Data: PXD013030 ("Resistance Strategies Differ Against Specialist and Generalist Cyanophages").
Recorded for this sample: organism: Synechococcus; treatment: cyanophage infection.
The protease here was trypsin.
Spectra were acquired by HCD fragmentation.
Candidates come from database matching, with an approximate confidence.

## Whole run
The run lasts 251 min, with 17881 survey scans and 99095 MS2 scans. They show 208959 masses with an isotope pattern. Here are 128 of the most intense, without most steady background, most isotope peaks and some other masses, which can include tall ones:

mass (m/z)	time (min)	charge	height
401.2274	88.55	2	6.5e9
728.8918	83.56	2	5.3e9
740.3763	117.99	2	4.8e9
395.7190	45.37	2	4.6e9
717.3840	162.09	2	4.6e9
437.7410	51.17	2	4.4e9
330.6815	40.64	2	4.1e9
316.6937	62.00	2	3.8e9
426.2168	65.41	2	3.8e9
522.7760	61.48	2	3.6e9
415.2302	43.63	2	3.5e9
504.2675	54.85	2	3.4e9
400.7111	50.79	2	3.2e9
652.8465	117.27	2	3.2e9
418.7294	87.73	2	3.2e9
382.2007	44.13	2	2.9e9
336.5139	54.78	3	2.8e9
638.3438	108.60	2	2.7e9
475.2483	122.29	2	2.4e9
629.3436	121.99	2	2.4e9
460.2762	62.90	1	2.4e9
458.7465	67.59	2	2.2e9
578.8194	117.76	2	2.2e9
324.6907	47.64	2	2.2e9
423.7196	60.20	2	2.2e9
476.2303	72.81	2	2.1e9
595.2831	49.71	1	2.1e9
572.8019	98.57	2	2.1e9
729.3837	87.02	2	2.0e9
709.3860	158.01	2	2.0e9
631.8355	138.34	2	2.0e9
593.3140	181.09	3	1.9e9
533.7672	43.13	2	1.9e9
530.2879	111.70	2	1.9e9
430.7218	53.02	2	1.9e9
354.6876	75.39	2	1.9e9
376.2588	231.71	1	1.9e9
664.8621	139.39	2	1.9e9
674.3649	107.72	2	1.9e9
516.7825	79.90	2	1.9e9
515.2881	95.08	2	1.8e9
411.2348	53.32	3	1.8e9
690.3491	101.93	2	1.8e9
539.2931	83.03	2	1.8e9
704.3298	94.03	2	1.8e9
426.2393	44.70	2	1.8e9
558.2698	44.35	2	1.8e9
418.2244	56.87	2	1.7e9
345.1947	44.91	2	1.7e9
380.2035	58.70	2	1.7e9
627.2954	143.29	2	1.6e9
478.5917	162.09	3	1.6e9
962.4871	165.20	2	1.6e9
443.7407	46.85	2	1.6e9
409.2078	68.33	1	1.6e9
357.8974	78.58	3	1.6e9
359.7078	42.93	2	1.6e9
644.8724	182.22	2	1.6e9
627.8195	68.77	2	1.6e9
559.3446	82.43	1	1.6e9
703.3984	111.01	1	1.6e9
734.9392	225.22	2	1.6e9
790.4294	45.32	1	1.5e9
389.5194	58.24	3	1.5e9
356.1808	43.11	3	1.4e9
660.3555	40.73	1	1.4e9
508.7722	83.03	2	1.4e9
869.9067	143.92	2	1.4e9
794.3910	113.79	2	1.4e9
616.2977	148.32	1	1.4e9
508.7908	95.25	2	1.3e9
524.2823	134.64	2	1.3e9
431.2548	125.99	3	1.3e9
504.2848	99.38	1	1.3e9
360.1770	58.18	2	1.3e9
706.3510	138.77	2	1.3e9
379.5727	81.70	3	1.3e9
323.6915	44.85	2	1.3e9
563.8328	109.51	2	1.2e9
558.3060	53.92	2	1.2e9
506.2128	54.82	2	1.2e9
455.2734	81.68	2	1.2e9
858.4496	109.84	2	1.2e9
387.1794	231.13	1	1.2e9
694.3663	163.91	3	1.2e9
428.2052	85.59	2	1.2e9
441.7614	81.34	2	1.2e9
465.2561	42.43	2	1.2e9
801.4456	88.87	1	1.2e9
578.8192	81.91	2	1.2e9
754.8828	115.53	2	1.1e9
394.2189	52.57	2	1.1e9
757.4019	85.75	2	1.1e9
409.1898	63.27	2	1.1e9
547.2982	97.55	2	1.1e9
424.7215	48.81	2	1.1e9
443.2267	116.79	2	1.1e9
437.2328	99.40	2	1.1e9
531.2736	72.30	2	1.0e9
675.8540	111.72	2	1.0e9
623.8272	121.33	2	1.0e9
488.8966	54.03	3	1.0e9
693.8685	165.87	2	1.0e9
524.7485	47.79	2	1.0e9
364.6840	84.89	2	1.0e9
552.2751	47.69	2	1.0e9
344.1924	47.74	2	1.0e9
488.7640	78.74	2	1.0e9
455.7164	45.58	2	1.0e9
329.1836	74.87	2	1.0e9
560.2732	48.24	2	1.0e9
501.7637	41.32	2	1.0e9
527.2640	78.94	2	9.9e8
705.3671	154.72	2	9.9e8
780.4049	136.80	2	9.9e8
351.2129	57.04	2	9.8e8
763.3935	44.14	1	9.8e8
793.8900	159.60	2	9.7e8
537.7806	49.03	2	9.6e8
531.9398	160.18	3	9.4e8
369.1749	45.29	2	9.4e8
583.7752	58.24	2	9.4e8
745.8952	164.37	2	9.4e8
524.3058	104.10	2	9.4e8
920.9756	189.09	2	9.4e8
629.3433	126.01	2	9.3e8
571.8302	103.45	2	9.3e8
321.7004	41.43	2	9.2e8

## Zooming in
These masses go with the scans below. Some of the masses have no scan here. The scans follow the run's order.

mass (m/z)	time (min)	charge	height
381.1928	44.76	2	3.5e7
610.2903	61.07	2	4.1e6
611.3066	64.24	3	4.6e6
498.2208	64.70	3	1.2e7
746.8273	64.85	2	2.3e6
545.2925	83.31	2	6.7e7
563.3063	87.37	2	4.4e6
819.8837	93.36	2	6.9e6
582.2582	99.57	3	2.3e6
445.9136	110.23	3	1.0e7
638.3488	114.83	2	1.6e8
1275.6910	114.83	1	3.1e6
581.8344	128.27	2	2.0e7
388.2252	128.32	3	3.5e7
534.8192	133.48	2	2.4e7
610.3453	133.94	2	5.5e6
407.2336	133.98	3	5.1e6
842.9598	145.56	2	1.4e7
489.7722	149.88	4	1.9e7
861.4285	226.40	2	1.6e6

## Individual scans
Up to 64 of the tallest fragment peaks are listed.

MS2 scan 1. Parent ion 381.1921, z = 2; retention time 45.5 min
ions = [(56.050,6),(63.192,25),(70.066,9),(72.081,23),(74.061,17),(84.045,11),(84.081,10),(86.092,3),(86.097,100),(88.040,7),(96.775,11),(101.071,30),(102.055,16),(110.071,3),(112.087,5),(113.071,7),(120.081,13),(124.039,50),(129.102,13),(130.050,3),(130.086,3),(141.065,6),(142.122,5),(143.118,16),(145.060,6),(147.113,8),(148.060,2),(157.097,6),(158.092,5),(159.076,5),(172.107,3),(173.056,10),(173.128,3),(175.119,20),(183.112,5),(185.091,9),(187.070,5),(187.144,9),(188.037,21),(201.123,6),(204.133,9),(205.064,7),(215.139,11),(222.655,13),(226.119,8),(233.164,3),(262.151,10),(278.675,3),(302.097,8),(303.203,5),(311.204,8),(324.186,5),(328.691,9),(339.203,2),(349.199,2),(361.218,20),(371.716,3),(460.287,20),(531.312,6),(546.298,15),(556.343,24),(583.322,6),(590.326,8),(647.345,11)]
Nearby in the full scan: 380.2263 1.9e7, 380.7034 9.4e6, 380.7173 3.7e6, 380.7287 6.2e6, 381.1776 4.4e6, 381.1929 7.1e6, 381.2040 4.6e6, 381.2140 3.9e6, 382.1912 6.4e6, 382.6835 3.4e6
Proposed peptide: DGEVVSR
How sure: good
Annotated peaks:
y1 175.119
y2 262.151
y3 361.218
y4 460.287
b2 173.056
b3 302.097
y1-17 158.092
a1 88.040
a2 145.060
imm. V 72.081
imm. E-18 84.045
imm. E 102.055
imm. R-17 112.087

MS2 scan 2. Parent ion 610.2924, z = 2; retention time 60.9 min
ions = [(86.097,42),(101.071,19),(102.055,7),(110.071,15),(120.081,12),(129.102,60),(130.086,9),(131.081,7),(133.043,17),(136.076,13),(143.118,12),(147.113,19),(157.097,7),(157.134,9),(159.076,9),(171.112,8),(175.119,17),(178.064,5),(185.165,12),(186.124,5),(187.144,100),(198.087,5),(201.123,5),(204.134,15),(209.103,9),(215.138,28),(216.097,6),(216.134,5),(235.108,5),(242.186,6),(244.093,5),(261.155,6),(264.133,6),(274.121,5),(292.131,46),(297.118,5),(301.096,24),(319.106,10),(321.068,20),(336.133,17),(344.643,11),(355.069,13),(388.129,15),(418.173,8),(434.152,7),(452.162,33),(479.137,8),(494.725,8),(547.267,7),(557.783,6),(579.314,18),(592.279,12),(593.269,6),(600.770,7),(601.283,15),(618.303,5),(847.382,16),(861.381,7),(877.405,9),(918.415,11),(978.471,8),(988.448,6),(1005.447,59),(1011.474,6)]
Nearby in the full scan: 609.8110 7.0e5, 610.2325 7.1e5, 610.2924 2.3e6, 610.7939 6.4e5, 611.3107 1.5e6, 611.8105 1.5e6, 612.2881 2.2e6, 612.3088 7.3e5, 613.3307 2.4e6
Proposed peptide: TISAGNDEEVGK
How sure: good
Annotated peaks:
y1 147.113
y2 204.134
y8 847.382
y9 918.415
y10 1005.447
b2 215.138
y1-18 129.102
y1-17 130.086
y2-18 186.124
a2 187.144
parent-18^2 601.283
internal SAG-18 198.087
internal SAG 216.097
imm. L/I 86.097
imm. E 102.055

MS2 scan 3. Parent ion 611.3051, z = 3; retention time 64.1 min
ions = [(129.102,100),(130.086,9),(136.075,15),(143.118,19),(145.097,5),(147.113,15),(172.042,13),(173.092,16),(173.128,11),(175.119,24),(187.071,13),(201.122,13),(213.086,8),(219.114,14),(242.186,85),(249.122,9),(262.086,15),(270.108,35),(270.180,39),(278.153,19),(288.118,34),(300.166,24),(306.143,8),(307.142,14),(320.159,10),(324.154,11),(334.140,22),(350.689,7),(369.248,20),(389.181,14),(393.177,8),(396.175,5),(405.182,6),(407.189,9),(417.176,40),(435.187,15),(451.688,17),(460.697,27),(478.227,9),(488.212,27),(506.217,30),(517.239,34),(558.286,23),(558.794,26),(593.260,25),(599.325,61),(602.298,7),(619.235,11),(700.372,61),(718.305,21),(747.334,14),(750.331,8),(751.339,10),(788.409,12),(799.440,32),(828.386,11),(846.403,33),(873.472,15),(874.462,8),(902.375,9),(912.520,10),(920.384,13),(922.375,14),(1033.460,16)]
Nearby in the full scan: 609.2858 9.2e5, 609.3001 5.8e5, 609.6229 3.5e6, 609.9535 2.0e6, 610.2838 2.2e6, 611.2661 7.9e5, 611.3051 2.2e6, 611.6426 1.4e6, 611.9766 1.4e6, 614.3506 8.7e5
Proposed peptide: EHTHGETQLVTPQQAR
How sure: good
Annotated peaks:
y1 175.119
y5 599.325
y5^2 300.166
y6 700.372
y6^2 350.689
y7 799.440
y8 912.520
b8 920.384
b8^2 460.697
b9 1033.460
b9^2 517.239
b8-18 902.375
b8-18^2 451.688
internal GET-18 270.108
internal GET 288.118

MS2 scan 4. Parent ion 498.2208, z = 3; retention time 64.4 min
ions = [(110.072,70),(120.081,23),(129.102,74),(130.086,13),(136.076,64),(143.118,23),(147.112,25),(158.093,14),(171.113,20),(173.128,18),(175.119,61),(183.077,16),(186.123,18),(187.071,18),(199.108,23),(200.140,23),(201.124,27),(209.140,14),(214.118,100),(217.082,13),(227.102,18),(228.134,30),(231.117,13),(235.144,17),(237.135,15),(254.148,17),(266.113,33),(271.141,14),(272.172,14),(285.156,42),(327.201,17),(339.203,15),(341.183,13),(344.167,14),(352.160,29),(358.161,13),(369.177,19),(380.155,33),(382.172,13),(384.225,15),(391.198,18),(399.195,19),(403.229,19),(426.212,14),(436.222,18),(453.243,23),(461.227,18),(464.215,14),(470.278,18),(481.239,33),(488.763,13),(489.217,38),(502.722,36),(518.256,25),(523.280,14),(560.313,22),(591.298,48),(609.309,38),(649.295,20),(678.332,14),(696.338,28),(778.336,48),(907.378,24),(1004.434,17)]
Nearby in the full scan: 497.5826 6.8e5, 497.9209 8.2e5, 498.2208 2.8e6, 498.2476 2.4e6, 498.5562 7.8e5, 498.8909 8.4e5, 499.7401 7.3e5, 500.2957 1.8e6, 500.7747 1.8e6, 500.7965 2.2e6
Proposed peptide: HVDHPEEMDVER
How sure: firm
Annotated peaks:
y1 175.119
y3 403.229
y4 518.256
y5 649.295
y6 778.336
y7 907.378
y8 1004.434
y8^2 502.722
b2 237.135
b3 352.160
b4 489.217
b6^2 358.161
y1-17 158.093
a2 209.140
a4 461.227
imm. H 110.072

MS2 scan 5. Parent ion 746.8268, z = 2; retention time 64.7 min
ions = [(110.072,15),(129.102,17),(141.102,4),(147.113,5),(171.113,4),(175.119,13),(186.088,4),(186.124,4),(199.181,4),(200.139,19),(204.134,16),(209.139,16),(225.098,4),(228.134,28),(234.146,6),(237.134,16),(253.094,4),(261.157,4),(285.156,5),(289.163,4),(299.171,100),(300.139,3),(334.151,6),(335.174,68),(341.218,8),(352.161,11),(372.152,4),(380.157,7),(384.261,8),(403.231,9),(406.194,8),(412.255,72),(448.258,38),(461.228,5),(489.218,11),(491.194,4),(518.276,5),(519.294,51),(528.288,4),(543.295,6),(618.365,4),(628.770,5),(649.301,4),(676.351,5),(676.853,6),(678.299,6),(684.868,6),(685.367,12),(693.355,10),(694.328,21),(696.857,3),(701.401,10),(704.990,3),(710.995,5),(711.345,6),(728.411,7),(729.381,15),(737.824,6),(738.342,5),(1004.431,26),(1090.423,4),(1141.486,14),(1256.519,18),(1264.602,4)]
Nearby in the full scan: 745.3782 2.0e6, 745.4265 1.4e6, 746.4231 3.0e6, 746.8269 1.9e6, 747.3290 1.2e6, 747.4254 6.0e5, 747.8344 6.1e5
The same neutral mass as scan 4, at another charge and at about the same time. Shared peaks include scan 4's b2, b3, b4, y1, y3, y5 and y8.
Proposed peptide: HVDHPEEMDVER
How sure: firm
Annotated peaks:
y1 175.119
y3 403.231
y5 649.301
y8 1004.431
y9 1141.486
y10 1256.519
y10^2 628.770
y11^2 678.299
b2 237.134
b3 352.161
b4 489.218
b9 1090.423
b3-18 334.151
a2 209.139
a4 461.228
parent-18^2 737.824
imm. H 110.072

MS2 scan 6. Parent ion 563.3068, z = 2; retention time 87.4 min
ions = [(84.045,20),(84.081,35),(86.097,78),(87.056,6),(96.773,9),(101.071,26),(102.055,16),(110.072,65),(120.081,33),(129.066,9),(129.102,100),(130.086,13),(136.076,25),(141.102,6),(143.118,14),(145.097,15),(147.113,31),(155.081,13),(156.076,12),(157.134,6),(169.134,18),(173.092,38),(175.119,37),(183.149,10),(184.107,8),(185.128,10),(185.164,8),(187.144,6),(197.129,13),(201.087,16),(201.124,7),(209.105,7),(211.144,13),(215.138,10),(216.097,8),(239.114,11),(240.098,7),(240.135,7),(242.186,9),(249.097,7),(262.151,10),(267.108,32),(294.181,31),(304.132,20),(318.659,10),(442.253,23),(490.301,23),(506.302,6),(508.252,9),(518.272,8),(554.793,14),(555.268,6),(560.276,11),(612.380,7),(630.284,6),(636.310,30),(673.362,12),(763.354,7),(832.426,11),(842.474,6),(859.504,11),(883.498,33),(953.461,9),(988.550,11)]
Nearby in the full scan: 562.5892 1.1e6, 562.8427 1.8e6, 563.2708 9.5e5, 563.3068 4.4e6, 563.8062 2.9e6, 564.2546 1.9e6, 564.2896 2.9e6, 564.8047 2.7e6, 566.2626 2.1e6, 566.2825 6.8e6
Proposed peptide: HEQLQPVFK
How sure: firm
Annotated peaks:
y1 147.113
y2 294.181
y4 490.301
y7 859.504
y8 988.550
b2 267.108
b4 508.252
b5 636.310
b5^2 318.659
b7 832.426
y1-18 129.102
y1-17 130.086
y7-17 842.474
b2-18 249.097
a2 239.114
parent-17^2 554.793
imm. E-18 84.045
imm. K-17 84.081
imm. L/I 86.097
imm. Q 101.071
imm. E 102.055
imm. H 110.072
imm. F 120.081

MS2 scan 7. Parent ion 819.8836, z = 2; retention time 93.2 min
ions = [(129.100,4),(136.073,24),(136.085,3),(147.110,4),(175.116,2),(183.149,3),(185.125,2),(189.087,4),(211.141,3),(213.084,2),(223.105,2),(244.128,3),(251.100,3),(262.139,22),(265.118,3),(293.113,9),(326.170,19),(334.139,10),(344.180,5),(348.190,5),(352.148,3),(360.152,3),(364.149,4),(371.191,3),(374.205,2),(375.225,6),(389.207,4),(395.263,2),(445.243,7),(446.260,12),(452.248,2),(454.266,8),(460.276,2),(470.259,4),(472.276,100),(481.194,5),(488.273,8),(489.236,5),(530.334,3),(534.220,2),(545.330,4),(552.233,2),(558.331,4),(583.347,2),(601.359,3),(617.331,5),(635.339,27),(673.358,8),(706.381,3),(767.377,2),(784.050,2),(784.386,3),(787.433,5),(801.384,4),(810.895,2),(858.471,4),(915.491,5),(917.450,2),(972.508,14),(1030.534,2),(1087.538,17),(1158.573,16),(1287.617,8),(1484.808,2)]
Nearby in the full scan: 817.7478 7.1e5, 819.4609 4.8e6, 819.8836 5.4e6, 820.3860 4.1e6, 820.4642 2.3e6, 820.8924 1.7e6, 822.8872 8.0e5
Proposed peptide: TSYEADGGANQVAIDK
How sure: firm
Annotated peaks:
y1 147.110
y2 262.139
y3 375.225
y4 446.260
y5 545.330
y7 787.433
y8 858.471
y9 915.491
y10 972.508
y11 1087.538
y12 1158.573
y13 1287.617
b2 189.087
b3 352.148
b4 481.194
b5 552.233
y2-18 244.128
b3-18 334.139
b5-18 534.220
internal YEA 364.149
imm. Y 136.073

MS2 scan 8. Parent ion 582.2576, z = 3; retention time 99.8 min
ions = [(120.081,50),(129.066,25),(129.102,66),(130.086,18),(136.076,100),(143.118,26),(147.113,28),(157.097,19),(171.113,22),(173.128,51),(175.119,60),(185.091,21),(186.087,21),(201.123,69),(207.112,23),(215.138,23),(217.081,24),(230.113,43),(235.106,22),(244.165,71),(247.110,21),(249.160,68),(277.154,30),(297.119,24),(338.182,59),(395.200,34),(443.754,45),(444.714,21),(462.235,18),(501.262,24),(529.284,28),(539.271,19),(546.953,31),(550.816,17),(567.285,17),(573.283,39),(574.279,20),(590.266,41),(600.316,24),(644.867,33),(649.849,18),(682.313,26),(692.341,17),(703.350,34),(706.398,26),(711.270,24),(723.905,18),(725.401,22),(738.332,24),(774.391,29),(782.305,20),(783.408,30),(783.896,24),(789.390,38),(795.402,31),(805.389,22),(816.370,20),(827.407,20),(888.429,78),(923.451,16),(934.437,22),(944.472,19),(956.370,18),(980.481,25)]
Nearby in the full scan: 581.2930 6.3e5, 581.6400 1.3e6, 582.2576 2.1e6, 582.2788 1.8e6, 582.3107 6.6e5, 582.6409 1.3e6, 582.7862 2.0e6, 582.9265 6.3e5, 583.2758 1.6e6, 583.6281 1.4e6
Proposed peptide: M[+31.9898]RFEDASSPLM[+15.9949]EQR
How sure: speculative
Annotated peaks:
y1 175.119
y5 692.341
y6 789.390
y6^2 395.200
b5 711.270
b6 782.305
b8 956.370
imm. F 120.081

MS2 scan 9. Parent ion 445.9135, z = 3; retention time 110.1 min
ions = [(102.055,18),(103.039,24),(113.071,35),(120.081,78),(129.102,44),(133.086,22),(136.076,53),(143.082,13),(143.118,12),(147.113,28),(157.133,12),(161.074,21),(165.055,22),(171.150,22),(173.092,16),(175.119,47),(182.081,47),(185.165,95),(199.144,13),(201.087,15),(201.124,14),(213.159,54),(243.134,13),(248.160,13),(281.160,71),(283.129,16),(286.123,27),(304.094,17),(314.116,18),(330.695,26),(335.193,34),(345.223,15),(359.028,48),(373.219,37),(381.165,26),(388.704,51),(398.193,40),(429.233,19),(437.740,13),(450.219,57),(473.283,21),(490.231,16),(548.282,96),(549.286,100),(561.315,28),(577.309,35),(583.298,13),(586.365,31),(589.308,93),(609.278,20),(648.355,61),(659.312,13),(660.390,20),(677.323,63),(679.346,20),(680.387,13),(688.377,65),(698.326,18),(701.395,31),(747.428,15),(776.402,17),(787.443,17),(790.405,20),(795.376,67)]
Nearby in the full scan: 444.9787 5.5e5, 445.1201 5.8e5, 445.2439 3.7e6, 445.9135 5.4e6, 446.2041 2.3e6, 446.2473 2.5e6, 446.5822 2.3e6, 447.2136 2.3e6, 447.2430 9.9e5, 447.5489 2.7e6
Proposed peptide: ADRFVVVVDSTK
How sure: firm
Annotated peaks:
y1 147.113
y2 248.160
y3 335.193
y4 450.219
y5 549.286
y6 648.355
y7 747.428
b5 589.308
b6 688.377
b7 787.443
y1-18 129.102
a5 561.315
imm. F 120.081

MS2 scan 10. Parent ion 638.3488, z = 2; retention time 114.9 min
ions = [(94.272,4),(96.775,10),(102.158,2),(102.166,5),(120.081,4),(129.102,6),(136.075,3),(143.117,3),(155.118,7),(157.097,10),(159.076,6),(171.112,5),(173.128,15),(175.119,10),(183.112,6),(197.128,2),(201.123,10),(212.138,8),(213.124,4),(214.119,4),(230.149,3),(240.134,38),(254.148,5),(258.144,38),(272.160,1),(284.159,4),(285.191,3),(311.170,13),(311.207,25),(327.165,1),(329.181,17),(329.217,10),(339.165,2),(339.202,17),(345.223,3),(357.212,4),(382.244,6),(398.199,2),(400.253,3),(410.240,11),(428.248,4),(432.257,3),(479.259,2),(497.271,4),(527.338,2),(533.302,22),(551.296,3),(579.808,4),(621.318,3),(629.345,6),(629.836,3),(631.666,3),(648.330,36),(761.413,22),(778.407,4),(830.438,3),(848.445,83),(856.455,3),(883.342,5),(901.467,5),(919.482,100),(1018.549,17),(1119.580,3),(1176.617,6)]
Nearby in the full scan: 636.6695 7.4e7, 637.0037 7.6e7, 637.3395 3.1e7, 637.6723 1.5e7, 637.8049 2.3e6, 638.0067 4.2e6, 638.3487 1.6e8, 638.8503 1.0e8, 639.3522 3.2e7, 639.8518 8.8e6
Proposed peptide: VGTVASIDTSGIR
How sure: firm
Annotated peaks:
y1 175.119
y3 345.223
y4 432.257
y5 533.302
y6 648.330
y7 761.413
y8 848.445
y9 919.482
y10 1018.549
y12 1176.617
b2 157.097
b3 258.144
b4 357.212
b5 428.248
y8-18 830.438
y9-18 901.467
y11-18^2 551.296
y12-18^2 579.808
b3-18 240.134
b4-18 339.202
b5-18 410.240
b6-18 497.271
a2 129.102
a3 230.149
a4 329.217
a5 400.253
parent-18^2 629.345
parent-17^2 629.836
internal VA-28 143.117
internal GT 159.076
internal VA 171.112
internal TV-28 173.128
internal TV-18 183.112
internal TV 201.123
internal TVA-18 254.148
internal TVA 272.160
internal GTVA 329.181

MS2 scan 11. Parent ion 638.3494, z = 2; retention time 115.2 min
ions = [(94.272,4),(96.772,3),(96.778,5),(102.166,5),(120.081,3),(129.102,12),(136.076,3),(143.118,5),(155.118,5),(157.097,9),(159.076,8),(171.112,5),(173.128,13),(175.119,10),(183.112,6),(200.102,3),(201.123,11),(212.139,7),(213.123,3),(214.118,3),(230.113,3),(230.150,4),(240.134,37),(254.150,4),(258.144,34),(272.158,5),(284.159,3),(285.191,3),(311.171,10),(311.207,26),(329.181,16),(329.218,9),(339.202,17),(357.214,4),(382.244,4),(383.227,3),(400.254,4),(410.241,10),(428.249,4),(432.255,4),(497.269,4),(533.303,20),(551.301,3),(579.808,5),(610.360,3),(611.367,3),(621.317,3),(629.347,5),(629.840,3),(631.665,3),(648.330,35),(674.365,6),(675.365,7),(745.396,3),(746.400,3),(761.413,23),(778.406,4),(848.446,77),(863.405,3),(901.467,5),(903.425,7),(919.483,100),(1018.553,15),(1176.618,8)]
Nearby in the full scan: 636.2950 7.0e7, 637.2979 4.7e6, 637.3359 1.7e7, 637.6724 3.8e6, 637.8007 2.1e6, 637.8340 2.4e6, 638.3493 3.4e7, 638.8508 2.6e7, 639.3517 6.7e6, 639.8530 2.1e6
Same precursor as scan 10 and at about the same time. Recurring here: scan 10's y4, y5, y6, y7, y8, y9, y10 and y12.
Proposed peptide: VGTVASIDTSGIR
How sure: firm
Annotated peaks:
y1 175.119
y4 432.255
y5 533.303
y6 648.330
y7 761.413
y8 848.446
y9 919.483
y10 1018.553
y12 1176.618
b2 157.097
b3 258.144
b4 357.214
b5 428.249
y9-18 901.467
y11-18^2 551.301
y12-18^2 579.808
b3-18 240.134
b4-18 339.202
b5-18 410.241
b6-18 497.269
b7-18 610.360
a2 129.102
a3 230.150
a4 329.218
a5 400.254
parent-18^2 629.347
parent-17^2 629.840
internal VA-28 143.118
internal GT 159.076
internal VA 171.112
internal TV-28 173.128
internal TV-18 183.112
internal TV 201.123
internal TVA-18 254.150
internal TVA 272.158
internal GTVA 329.181

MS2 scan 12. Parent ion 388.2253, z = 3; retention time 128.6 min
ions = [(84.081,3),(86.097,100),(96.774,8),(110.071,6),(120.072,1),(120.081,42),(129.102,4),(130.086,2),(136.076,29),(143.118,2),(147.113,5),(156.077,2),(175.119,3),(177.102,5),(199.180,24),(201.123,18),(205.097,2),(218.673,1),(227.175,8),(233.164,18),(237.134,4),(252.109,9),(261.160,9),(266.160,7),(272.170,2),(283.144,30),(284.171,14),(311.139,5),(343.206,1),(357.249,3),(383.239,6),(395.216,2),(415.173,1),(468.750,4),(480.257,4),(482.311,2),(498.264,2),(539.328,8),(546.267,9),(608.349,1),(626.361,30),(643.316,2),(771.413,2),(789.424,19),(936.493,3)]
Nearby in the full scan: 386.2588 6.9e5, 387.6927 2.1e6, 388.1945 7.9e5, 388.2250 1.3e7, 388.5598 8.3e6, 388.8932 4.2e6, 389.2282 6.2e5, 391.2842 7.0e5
Proposed peptide: ILFYSGVVHK
How sure: firm
Annotated peaks:
y1 147.113
y2 284.171
y3 383.239
y4 482.311
y5 539.328
y6 626.361
y7 789.424
y7^2 395.216
y8 936.493
y8^2 468.750
b2 227.175
y1-18 129.102
y1-17 130.086
y2-18 266.160
y6-18 608.349
y7-18 771.413
a2 199.180
internal LF-28 233.164
internal VH 237.134
internal LF 261.160
internal FY-28 283.144
internal FY 311.139
imm. K-17 84.081
imm. L/I 86.097
imm. H 110.071
imm. F 120.081
imm. Y 136.076

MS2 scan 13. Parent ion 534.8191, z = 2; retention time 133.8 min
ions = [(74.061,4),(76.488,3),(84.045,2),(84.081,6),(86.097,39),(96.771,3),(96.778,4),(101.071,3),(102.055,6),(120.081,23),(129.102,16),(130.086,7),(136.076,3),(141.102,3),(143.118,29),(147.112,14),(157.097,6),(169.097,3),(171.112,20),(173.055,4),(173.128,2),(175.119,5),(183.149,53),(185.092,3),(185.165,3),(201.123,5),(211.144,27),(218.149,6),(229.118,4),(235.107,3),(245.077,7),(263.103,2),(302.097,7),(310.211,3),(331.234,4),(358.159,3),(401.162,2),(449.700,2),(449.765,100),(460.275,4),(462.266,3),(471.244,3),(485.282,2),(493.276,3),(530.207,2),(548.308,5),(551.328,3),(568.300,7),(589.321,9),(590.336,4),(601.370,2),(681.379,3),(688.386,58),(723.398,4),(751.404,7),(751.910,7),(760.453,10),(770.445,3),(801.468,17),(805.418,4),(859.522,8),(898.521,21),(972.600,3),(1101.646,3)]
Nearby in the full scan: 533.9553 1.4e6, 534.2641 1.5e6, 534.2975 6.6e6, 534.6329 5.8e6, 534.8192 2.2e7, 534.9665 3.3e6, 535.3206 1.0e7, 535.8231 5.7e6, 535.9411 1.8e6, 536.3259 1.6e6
Proposed peptide: VAPIVEEIAK
How sure: firm
Annotated peaks:
y1 147.112
y2 218.149
y3 331.234
y4 460.275
y5 589.321
y6 688.386
y7 801.468
y8 898.521
y8^2 449.765
y9^2 485.282
b2 171.112
y1-18 129.102
y1-17 130.086
y2-17 201.123
a2 143.118
internal AP-28 141.102
internal AP 169.097
internal PI-28 183.149
internal PI 211.144
internal VE 229.118
internal PIV 310.211
internal VEE 358.159
internal IVEE 471.244
internal PIVEE 568.300
internal PIVEEI 681.379
imm. E-18 84.045
imm. K-17 84.081
imm. L/I 86.097
imm. E 102.055

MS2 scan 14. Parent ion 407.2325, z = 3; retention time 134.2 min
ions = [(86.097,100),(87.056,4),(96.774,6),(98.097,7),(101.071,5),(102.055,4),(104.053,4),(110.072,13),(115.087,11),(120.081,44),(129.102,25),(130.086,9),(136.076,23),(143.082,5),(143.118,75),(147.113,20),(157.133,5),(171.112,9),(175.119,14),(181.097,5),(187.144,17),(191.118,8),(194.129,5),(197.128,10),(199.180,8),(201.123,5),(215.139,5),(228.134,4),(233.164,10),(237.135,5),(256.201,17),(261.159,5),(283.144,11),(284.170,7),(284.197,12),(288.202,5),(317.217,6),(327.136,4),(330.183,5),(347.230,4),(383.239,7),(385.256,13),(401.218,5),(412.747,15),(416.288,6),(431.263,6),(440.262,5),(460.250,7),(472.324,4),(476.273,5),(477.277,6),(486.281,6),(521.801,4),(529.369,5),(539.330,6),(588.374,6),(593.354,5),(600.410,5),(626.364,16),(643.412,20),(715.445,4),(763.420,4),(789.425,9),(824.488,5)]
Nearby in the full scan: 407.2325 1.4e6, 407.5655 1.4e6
Relative to scan 12, the neutral mass is about 57.02 Da heavier. Recurring here: that scan's y1, y2, y3, y5, y6 and y7. Shifted by that mass: scan 12's b2 to 284.197.
Proposed peptide: [+57.0215]-ILFYSGVVHK
How sure: good
Annotated peaks:
y1 147.113
y2 284.170
y3 383.239
y5 539.330
y6 626.364
y7 789.425
b1 171.112
b2 284.197
b3 431.263
y1-18 129.102
y1-17 130.086
a1 143.118
a2 256.201
internal LF-28 233.164
internal VH 237.135
internal LF 261.159
imm. L/I 86.097
imm. H 110.072
imm. F 120.081
imm. Y 136.076

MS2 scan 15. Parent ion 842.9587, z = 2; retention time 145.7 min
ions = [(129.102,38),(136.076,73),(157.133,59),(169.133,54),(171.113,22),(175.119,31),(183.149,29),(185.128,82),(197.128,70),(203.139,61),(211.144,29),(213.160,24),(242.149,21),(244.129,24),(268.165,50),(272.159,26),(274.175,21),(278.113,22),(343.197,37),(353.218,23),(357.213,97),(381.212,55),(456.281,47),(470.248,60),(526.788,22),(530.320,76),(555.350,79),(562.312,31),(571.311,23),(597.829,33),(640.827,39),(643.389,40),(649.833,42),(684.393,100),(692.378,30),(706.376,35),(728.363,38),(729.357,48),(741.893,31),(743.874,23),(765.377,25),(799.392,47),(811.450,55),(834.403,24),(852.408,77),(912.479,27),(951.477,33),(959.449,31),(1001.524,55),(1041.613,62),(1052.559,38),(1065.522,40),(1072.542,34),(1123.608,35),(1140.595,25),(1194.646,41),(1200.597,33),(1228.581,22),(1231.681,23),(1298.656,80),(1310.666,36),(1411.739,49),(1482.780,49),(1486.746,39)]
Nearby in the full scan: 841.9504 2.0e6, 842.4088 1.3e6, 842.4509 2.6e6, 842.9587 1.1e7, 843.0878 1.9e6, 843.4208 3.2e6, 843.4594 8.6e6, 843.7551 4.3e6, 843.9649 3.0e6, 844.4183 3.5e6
Proposed peptide: DKVIVEPTSGNTGIALA
How sure: firm
Annotated peaks:
y2 203.139
y3 274.175
y11 1001.524
b2 244.129
b3 343.197
b4 456.281
b5 555.350
b6 684.393
b11 1140.595
b13 1298.656
b13^2 649.833
b14 1411.739
b14^2 706.376
b15 1482.780
b15^2 741.893
y2-18 185.128
b13-18^2 640.827
internal GIA 242.149
internal TGI 272.159

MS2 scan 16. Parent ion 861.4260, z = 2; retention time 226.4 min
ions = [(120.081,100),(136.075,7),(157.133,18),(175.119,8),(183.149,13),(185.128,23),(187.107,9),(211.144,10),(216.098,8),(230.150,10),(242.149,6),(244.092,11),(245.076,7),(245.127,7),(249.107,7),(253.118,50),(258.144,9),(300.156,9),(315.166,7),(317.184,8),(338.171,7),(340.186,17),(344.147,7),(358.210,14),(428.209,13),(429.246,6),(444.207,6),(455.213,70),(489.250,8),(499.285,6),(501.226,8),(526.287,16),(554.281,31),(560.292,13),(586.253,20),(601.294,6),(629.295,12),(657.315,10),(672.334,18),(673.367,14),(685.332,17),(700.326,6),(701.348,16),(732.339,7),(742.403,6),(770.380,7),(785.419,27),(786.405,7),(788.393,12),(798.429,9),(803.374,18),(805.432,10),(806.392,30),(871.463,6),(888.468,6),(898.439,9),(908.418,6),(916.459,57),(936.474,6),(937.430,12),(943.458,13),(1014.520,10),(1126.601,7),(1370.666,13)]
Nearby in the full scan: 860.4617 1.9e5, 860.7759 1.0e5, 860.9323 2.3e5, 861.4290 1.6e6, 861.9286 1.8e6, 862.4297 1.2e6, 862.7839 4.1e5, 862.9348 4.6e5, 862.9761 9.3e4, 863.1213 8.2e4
Proposed peptide: AIDQPFLMPIEDVFS
How sure: firm
Annotated peaks:
y2 253.118
y7 806.392
y8 937.430
b2 185.128
b3 300.156
b4 428.209
b6 672.334
b7 785.419
b8 916.459
b10 1126.601
b12 1370.666
a2 157.133
a8 888.468
internal PI-28 183.149
internal PI 211.144
internal DQ-28 216.098
internal DQ 244.092
internal ED 245.076
internal PF 245.127
internal PIE 340.186
internal EDV 344.147
internal PFL 358.210
internal PIED 455.213
internal PFLM 489.250
internal PIEDV 554.281
internal PIEDVF 701.348
imm. F 120.081

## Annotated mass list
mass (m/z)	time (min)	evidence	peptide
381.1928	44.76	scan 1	DGEVVSR
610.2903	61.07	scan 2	TISAGNDEEVGK
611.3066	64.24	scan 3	EHTHGETQLVTPQQAR
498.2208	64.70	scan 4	HVDHPEEMDVER
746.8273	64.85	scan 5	HVDHPEEMDVER
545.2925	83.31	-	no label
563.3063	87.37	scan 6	HEQLQPVFK
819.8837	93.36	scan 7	TSYEADGGANQVAIDK
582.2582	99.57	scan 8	M[+31.9898]RFEDASSPLM[+15.9949]EQR (only a guess)
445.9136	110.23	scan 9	ADRFVVVVDSTK
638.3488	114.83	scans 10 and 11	VGTVASIDTSGIR
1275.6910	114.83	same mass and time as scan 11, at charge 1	VGTVASIDTSGIR
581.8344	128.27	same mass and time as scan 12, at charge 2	ILFYSGVVHK
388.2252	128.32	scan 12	ILFYSGVVHK
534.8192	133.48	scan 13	VAPIVEEIAK
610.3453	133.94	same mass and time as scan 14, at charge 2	[+57.0215]-ILFYSGVVHK
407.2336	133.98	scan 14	[+57.0215]-ILFYSGVVHK
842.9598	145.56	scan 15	DKVIVEPTSGNTGIALA
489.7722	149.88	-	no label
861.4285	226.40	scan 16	AIDQPFLMPIEDVFS